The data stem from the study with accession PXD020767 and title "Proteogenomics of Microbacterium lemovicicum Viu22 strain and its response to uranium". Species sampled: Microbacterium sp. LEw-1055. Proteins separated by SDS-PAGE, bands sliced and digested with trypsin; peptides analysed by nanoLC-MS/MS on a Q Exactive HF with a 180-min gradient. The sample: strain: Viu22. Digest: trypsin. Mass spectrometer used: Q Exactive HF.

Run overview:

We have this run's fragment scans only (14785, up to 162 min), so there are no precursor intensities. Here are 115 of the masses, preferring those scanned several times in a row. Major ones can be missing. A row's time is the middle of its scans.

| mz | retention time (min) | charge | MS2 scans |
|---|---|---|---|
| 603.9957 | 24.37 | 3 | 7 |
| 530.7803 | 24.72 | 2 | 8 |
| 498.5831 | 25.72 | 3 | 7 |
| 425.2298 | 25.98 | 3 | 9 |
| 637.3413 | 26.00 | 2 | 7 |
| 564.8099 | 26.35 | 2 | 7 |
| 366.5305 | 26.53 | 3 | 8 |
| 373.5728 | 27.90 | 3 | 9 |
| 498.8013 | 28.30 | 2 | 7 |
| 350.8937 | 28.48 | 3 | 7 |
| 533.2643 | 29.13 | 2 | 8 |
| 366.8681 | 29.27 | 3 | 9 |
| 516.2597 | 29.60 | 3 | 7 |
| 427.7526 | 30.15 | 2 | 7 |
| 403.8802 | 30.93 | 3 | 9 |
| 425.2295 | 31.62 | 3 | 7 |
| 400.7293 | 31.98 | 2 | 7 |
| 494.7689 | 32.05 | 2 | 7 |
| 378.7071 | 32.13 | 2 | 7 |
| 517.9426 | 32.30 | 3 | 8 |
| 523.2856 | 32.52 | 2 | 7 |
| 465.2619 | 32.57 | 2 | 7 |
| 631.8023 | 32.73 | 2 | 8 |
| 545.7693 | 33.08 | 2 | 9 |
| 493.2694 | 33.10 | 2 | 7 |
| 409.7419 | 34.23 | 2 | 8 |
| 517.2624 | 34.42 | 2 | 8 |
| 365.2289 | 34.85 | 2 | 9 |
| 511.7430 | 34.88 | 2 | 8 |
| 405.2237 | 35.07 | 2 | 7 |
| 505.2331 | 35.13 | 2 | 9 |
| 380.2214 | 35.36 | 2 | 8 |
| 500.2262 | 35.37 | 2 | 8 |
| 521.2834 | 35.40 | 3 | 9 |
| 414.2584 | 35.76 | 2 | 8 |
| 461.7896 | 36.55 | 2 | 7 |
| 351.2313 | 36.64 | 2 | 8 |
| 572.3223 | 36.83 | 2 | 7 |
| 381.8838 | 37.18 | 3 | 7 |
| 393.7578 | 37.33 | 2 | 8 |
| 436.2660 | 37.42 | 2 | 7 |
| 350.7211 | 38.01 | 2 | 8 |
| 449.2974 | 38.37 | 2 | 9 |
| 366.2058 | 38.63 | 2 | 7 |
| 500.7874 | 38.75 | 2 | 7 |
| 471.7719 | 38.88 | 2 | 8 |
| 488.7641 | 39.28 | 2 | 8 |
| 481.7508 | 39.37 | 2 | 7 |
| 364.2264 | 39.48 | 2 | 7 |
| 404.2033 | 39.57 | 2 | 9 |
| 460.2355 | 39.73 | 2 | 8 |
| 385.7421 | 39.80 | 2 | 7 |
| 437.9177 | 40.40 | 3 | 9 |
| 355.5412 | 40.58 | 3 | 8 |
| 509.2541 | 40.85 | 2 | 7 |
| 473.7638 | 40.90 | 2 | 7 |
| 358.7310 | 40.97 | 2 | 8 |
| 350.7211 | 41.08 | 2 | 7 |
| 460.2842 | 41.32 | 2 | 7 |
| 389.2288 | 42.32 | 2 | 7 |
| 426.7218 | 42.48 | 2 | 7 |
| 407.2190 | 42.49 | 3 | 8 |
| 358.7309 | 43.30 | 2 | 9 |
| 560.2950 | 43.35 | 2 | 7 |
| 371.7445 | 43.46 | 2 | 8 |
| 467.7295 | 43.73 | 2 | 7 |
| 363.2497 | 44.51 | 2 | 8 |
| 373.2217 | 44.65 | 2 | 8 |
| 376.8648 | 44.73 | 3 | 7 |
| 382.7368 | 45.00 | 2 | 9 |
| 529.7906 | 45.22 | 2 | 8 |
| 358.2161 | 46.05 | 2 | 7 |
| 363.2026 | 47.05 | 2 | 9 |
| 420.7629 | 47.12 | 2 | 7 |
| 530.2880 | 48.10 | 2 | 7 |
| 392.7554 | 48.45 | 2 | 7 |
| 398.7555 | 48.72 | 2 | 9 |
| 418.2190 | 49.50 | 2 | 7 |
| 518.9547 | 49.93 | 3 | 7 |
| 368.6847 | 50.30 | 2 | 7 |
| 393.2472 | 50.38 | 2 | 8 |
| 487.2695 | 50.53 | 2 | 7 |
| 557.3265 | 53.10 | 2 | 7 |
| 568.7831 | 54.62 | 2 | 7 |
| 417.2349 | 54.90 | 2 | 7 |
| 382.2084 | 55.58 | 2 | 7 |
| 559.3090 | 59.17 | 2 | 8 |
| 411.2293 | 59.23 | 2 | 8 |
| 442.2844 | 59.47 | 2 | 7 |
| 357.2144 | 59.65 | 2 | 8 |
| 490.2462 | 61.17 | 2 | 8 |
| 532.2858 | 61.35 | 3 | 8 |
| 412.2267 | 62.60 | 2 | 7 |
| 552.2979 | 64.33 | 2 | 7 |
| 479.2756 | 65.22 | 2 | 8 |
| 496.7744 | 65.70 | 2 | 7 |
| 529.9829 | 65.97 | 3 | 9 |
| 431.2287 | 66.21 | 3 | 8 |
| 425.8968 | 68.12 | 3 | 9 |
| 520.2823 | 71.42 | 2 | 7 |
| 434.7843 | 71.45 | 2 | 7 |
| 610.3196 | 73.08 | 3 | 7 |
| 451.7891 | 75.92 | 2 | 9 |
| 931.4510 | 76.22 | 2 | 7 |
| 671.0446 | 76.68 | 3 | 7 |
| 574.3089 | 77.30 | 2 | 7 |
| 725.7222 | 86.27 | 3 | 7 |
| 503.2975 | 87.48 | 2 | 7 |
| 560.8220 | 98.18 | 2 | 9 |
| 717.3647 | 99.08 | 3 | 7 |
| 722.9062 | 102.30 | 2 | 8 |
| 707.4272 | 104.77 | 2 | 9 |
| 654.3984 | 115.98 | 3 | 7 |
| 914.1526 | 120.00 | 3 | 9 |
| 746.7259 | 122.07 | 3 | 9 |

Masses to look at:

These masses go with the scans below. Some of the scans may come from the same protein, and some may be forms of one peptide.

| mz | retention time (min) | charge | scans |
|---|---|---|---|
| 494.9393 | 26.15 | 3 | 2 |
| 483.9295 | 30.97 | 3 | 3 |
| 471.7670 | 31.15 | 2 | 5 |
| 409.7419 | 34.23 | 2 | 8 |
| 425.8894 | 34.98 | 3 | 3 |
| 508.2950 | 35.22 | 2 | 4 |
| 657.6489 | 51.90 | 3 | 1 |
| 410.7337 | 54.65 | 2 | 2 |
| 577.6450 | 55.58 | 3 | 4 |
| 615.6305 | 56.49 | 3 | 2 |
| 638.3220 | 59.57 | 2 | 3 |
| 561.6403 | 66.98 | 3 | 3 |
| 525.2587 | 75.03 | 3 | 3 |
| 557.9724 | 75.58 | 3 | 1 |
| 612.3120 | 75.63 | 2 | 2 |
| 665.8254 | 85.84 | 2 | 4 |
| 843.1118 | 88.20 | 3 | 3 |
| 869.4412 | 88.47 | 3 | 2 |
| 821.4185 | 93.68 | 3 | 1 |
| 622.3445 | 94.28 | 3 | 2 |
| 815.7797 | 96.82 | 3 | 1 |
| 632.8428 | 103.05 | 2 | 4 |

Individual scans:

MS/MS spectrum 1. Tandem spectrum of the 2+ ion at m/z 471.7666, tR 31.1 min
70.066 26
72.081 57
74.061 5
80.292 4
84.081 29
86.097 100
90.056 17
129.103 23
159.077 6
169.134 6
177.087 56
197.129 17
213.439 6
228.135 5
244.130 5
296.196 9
Top hit: LNDKPVVSA
Chance of being right: 90%
Lower-ranked matches: n/a
From: Sn-glycerol-3-phosphate ABC transporter ATP-binding protein UgpC (ugpC, A0ACD4B422, Microbacterium maritypicum)
Labelled peaks: {"imm(L/I)": 86.10, "imm(V)": 72.08, "y2": 177.09, "imm(K-NH3)": 84.08, "imm(P)": 70.07, "y1": 90.06, "PV internal": 197.13, "PVV internal": 296.20, "PV-CO internal": 169.13, "y2-H2O": 159.08, "DK internal": 244.13, "b2": 228.14}

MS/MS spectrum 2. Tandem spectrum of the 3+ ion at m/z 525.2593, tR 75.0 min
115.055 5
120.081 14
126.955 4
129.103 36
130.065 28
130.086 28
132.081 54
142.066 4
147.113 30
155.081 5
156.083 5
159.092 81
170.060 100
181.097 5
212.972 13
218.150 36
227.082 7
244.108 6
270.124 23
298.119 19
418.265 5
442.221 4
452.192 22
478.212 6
Top hit: no peptide assigned

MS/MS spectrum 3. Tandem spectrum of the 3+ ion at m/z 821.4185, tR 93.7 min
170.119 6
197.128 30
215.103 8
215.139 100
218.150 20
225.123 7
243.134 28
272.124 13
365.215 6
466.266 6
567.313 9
Top hit: EIVDGVIDNRDAIDEQITTFAK
Chance of being right: 60%
Lower-ranked matches: n/a
Labelled peaks: {"a2": 215.14, "b2": 243.13, "y2": 218.15, "VDG internal": 272.12, "y5": 567.31, "VD internal": 215.10, "b2-H2O": 225.12, "y4": 466.27, "y3": 365.22}

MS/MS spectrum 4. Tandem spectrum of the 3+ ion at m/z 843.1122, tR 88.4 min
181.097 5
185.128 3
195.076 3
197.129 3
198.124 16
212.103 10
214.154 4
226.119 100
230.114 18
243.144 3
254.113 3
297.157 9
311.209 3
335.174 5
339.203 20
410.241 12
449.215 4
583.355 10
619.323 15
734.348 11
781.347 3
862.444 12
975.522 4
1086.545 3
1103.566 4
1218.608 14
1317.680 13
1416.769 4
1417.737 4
Top hit: ATAPQIATQTQVVDQLKDGLNGMK
Chance of being right: 90%
Lower-ranked matches: n/a
Labelled peaks: {"b3-H2O": 226.12, "PQI internal": 339.20, "TQ internal": 230.11, "y6": 619.32, "y11": 1218.61, "y12": 1317.68, "y8": 862.44, "APQI internal": 410.24, "y7": 734.35, "TQ-H2O internal": 212.10, "APQ internal": 297.16, "y3": 335.17, "y10": 1103.57, "y13": 1416.77, "y4": 449.22, "y9": 975.52, "IA internal": 185.13, "y10-NH3": 1086.55}

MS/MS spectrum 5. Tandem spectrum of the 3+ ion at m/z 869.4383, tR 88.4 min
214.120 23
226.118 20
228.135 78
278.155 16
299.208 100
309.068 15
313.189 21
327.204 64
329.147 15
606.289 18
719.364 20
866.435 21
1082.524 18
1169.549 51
Top hit: LGGVVSANKGADPSLASSEFLQEAMK
Chance of being right: 90%
Lower-ranked matches: n/a
Labelled peaks: {"a4": 299.21, "b3": 228.14, "b4": 327.20, "y10": 1169.55, "GGV internal": 214.12, "y7": 866.44, "GGVV internal": 313.19, "y6": 719.36, "y5": 606.29, "y9": 1082.52, "y2": 278.16, "QEA internal": 329.15}

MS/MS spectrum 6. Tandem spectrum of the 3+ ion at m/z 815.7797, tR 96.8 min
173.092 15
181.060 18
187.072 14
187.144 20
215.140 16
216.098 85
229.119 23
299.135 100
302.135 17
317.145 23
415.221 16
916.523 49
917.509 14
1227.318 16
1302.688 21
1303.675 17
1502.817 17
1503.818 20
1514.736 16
Top hit: SQTITAELVSLDTGLGADKSAVIR
Chance of being right: 60%
Lower-ranked matches: n/a
Labelled peaks: {"b3-H2O": 299.14, "b2": 216.10, "y9": 916.52, "b3": 317.15, "LD internal": 229.12, "TI-CO internal": 187.14, "y15 M+1": 1503.82, "TAE internal": 302.14, "y15": 1502.82, "TI internal": 215.14, "ITAE internal": 415.22, "TA internal": 173.09, "AD internal": 187.07}

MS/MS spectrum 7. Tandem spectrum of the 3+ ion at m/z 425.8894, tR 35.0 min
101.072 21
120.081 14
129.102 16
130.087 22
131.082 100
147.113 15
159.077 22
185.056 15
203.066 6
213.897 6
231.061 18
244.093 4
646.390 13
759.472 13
Top hit: SADDQITRLEK
Chance of being right: 90%
Lower-ranked matches: n/a
Labelled peaks: {"a2": 131.08, "y1-NH3": 130.09, "b2": 159.08, "imm(Q)": 101.07, "DD internal": 231.06, "y1-H2O": 129.10, "y1": 147.11, "y6": 759.47, "y5": 646.39, "DD-CO internal": 203.07, "DQ internal": 244.09}

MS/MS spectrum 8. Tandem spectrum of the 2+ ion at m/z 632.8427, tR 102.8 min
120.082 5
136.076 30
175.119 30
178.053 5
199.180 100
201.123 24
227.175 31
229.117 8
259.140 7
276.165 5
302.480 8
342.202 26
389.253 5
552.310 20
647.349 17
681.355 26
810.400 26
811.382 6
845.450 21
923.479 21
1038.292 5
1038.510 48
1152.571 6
Top hit: LLDLEEYLTR
Chance of being right: 99%
Lower-ranked matches: n/a
From: a variant or close relative of Sn-glycerol-3-phosphate ABC transporter ATP-binding protein UgpC (ugpC, A0ACD4B422, Microbacterium maritypicum)
Labelled peaks: {"a2": 199.18, "y8": 1038.51, "b2": 227.18, "y1": 175.12, "imm(Y)": 136.08, "y6": 810.40, "b3": 342.20, "y5": 681.36, "LD-CO internal": 201.12, "y7": 923.48, "y4": 552.31, "LD internal": 229.12, "y2-NH3": 259.14, "y3": 389.25, "y2": 276.17}

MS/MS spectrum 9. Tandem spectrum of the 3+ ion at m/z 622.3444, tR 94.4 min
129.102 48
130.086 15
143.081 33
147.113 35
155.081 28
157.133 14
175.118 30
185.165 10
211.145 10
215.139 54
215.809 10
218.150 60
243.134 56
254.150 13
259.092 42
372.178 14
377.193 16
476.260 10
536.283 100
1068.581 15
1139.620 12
Top hit: AALEELVAPAHAVFLDAK
Chance of being right: 90%
Lower-ranked matches: n/a
Labelled peaks: {"y2": 218.15, "y1-H2O": 129.10, "y1": 147.11, "b2": 143.08, "APAH internal": 377.19, "y10": 1068.58, "y1-NH3": 130.09, "LEE internal": 372.18, "y11": 1139.62, "PAHAV internal": 476.26}

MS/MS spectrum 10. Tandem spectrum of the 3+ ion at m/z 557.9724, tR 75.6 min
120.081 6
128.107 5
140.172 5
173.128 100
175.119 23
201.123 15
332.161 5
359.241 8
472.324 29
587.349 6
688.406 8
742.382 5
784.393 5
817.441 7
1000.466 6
Top hit: SLGDRVNLETDILAR
Chance of being right: 99%
Lower-ranked matches: n/a
Labelled peaks: {"a2": 173.13, "y4": 472.32, "y1": 175.12, "b2": 201.12, "y6": 688.41, "y3": 359.24, "y7": 817.44, "y5": 587.35, "b7": 742.38}

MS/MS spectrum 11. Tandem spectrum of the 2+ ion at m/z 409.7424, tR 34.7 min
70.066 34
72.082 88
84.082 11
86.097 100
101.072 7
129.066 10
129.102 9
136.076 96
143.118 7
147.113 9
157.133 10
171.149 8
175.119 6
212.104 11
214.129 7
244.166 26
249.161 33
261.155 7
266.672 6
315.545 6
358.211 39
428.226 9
Top hit: no confident match

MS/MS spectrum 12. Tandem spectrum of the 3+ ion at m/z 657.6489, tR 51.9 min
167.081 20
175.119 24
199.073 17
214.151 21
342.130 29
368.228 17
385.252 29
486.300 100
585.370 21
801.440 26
Top hit: AAPSSPEDASEQDTVTPLR
Chance of being right: 90%
Lower-ranked matches: n/a
Labelled peaks: {"y4": 486.30, "PED internal": 342.13, "y3": 385.25, "y7": 801.44, "y1": 175.12, "y5": 585.37, "y3-NH3": 368.23}

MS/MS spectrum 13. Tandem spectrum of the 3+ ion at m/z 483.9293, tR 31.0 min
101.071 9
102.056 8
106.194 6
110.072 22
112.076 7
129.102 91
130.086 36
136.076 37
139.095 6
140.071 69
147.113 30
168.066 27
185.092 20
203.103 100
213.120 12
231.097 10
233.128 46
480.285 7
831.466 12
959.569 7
Top hit: TEPYKTHLAYVK
Chance of being right: 90%
Lower-ranked matches: n/a
Labelled peaks: {"a2": 203.10, "y1-H2O": 129.10, "imm(Y)": 136.08, "y1-NH3": 130.09, "y1": 147.11, "imm(H)": 110.07, "y7": 831.47, "b2": 231.10, "imm(E)": 102.06, "y8": 959.57, "y4": 480.29}

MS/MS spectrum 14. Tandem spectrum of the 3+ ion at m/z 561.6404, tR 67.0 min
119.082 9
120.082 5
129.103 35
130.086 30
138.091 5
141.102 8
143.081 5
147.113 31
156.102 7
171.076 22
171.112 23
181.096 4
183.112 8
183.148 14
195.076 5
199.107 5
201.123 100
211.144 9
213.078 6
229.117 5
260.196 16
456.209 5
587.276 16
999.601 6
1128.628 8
Top hit: DLPTQENNIRLELK
Chance of being right: 90%
Lower-ranked matches: n/a
Labelled peaks: {"a2": 201.12, "y1-H2O": 129.10, "y1": 147.11, "y1-NH3": 130.09, "PT-CO internal": 171.11, "y2": 260.20, "LP-CO internal": 183.15, "LP internal": 211.14, "y9": 1128.63, "y8": 999.60, "PT internal": 199.11, "b2": 229.12, "PTQE internal": 456.21, "PT-H2O internal": 181.10}

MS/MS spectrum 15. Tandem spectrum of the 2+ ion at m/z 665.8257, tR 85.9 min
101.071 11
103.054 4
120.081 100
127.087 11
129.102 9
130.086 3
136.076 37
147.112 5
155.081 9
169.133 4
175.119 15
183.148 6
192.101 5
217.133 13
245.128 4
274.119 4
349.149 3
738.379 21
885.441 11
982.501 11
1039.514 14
Top hit: SGFGPFASEIYR
Chance of being right: 90%
Lower-ranked matches: n/a
Labelled peaks: {"imm(F)": 120.08, "imm(Y)": 136.08, "y6": 738.38, "y1": 175.12, "y9": 1039.51, "PF-CO internal": 217.13, "y8": 982.50, "GP-CO internal": 127.09, "y7": 885.44, "GP internal": 155.08, "PF internal": 245.13, "b3-H2O": 274.12, "b4": 349.15}

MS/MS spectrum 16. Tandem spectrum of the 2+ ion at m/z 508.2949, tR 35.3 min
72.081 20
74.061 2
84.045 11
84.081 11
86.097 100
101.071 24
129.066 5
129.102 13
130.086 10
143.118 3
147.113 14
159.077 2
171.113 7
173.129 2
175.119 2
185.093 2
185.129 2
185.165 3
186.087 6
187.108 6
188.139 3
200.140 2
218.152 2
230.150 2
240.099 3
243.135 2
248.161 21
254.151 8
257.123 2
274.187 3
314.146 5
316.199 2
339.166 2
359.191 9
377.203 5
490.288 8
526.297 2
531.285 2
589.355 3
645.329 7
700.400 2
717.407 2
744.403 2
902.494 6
Top hit: LGQQVLETK
Chance of being right: 99%
Lower-ranked matches: n/a
Labelled peaks: {"imm(L/I)": 86.10, "imm(Q)": 101.07, "y2": 248.16, "imm(V)": 72.08, "y1": 147.11, "y1-H2O": 129.10, "imm(E-H2O)": 84.05, "imm(K-NH3)": 84.08, "y1-NH3": 130.09, "y3-H2O": 359.19, "y4": 490.29, "b2": 171.11, "y8": 902.49, "GQ internal": 186.09, "y3": 377.20, "GQQ internal": 314.15, "a2": 143.12, "y5": 589.36, "QQ internal": 257.12, "LE internal": 243.14, "y6": 717.41, "y2-H2O": 230.15, "b5": 526.30, "imm(T)": 74.06}

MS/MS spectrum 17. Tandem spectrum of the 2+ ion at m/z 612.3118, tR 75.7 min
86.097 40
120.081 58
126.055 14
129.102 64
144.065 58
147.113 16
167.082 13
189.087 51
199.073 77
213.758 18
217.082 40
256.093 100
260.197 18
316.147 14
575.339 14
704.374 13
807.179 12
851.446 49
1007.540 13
Top hit: DTGVFESVEIK
Chance of being right: 99%
Lower-ranked matches: n/a
Labelled peaks: {"b3-H2O": 256.09, "b2-H2O": 199.07, "y1-H2O": 129.10, "imm(F)": 120.08, "a2": 189.09, "y7": 851.45, "b2": 217.08, "imm(L/I)": 86.10, "y2": 260.20, "y1": 147.11, "ESV internal": 316.15, "y5": 575.34, "y9": 1007.54}

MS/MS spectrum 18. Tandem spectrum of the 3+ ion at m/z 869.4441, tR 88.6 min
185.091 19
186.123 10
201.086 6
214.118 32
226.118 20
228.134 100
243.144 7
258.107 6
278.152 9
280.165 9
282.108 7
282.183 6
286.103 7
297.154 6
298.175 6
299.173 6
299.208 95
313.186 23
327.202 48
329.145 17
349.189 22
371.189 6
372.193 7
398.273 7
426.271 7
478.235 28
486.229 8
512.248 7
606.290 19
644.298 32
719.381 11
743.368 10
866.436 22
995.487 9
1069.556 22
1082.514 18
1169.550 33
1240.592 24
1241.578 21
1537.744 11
Same precursor as scan 5 and at about the same time. The peaks in common include that scan's b3, b4, y2, y5, y6, y7, y9 and y10.
Top hit: LGGVVSANKGADPSLASSEFLQEAMK
Chance of being right: 99%
Lower-ranked matches: n/a
Labelled peaks: {"b3": 228.13, "a4": 299.21, "b4": 327.20, "y10": 1169.55, "GGV internal": 214.12, "y4": 478.24, "y11": 1240.59, "GGVV internal": 313.19, "b12": 1069.56, "y3": 349.19, "y7": 866.44, "PS internal": 185.09, "y5": 606.29, "y9": 1082.51, "QEA internal": 329.15, "y14": 1537.74, "y6": 719.38, "KG internal": 186.12, "y8": 995.49, "y2": 278.15, "PSL-H2O internal": 280.17, "b5": 426.27, "NK internal": 243.14, "a5": 398.27, "EA internal": 201.09, "QE internal": 258.11, "PSL internal": 298.18, "LQE internal": 371.19}

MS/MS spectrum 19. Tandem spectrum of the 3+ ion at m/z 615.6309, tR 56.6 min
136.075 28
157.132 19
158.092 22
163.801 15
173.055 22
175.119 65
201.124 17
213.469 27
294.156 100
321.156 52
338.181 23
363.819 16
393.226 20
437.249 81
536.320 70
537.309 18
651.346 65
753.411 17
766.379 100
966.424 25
Top hit: VGHVNATGDDLDDVVYR
Chance of being right: 99%
Lower-ranked matches: n/a
Labelled peaks: {"b3": 294.16, "y6": 766.38, "y3": 437.25, "y4": 536.32, "y1": 175.12, "y5": 651.35, "y2-NH3": 321.16, "imm(Y)": 136.08, "b10": 966.42, "y2": 338.18, "GD internal": 173.06, "y1-NH3": 158.09, "b4": 393.23}

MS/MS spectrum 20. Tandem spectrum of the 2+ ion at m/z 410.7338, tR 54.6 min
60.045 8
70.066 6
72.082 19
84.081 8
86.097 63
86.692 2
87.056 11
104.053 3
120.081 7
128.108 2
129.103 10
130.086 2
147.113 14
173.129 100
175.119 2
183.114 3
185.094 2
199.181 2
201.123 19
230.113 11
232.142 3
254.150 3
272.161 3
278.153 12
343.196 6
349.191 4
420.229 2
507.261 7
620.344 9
Top hit: SLLSAAMK
Chance of being right: 99%
Lower-ranked matches: n/a
Labelled peaks: {"a2": 173.13, "imm(L/I)": 86.10, "b2": 201.12, "y1": 147.11, "y2": 278.15, "SAA internal": 230.11, "y1-H2O": 129.10, "y6": 620.34, "imm(K-NH3)": 84.08, "a1": 60.05, "y5": 507.26, "LSAA internal": 343.20, "y3": 349.19, "imm(M)": 104.05, "LSA-H2O internal": 254.15, "LSA internal": 272.16, "b2-H2O": 183.11, "y4": 420.23, "y1-NH3": 130.09}

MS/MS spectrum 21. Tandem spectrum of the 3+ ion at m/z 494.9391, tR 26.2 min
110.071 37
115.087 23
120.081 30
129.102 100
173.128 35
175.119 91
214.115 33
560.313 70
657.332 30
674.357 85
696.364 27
Top hit: KHITESINGSLQR
Chance of being right: 90%
Lower-ranked matches: n/a
Labelled peaks: {"y1": 175.12, "y6": 674.36, "y5": 560.31, "imm(H)": 110.07, "y6-NH3": 657.33, "b6": 696.36}

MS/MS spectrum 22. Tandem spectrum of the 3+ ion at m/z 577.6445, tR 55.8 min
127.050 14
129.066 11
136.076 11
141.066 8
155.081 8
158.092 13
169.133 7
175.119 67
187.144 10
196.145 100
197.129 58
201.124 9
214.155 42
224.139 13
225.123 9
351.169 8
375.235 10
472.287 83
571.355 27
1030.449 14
Top hit: QLGNYGREEIVPTVR
Chance of being right: 90%
Lower-ranked matches: n/a
Labelled peaks: {"y4": 472.29, "y1": 175.12, "VP internal": 197.13, "a2": 214.16, "y5": 571.36, "b9-NH3": 1030.45, "y1-NH3": 158.09, "b2-H2O": 224.14, "imm(Y)": 136.08, "y3": 375.24, "b2-NH3": 225.12, "TV internal": 201.12, "VP-CO internal": 169.13}

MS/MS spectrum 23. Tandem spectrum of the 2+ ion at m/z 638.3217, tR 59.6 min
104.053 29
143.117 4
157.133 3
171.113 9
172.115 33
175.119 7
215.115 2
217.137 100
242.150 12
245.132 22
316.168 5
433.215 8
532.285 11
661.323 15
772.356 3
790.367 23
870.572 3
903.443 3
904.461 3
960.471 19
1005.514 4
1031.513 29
Top hit: MLAGLEEVNSGR
Chance of being right: 99%
Lower-ranked matches: n/a
From: a variant or close relative of Sn-glycerol-3-phosphate ABC transporter ATP-binding protein UgpC (ugpC, A0ACD4B422, Microbacterium maritypicum)
Labelled peaks: {"a2": 217.14, "y10": 1031.51, "imm(M)": 104.05, "y7": 790.37, "b2": 245.13, "y9": 960.47, "y6": 661.32, "LAG internal": 242.15, "y5": 532.29, "GL internal": 171.11, "y4": 433.22, "y1": 175.12, "b3": 316.17, "GL-CO internal": 143.12, "y8": 903.44, "y7-H2O": 772.36, "y2-NH3": 215.12}

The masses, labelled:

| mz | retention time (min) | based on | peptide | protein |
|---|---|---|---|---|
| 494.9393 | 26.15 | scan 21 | KHITESINGSLQR | - |
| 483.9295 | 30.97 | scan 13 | TEPYKTHLAYVK | - |
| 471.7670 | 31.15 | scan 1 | LNDKPVVSA | ugpC |
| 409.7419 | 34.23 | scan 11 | not assigned | - |
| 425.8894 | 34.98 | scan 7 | SADDQITRLEK | - |
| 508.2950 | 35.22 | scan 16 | LGQQVLETK | - |
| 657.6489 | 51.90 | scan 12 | AAPSSPEDASEQDTVTPLR | - |
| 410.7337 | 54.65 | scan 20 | SLLSAAMK | - |
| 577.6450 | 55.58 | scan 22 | QLGNYGREEIVPTVR | - |
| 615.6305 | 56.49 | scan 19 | VGHVNATGDDLDDVVYR | - |
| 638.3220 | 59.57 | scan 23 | MLAGLEEVNSGR | a variant or close relative of ugpC |
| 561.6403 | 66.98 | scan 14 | DLPTQENNIRLELK | - |
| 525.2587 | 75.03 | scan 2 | not assigned | - |
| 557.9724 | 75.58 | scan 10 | SLGDRVNLETDILAR | - |
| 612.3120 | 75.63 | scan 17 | DTGVFESVEIK | - |
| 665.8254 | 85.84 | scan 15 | SGFGPFASEIYR | - |
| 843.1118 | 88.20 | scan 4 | ATAPQIATQTQVVDQLKDGLNGMK | - |
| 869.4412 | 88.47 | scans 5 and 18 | LGGVVSANKGADPSLASSEFLQEAMK | - |
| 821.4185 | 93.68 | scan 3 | EIVDGVIDNRDAIDEQITTFAK (uncertain) | - |
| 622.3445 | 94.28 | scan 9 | AALEELVAPAHAVFLDAK | - |
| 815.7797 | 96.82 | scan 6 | SQTITAELVSLDTGLGADKSAVIR (uncertain) | - |
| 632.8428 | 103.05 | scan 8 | LLDLEEYLTR | a variant or close relative of ugpC |

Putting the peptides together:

- Scans 1, 8 and 23: 3 peptides of Sn-glycerol-3-phosphate ABC transporter ATP-binding protein UgpC (ugpC, A0ACD4B422, Microbacterium maritypicum) or of its close relatives.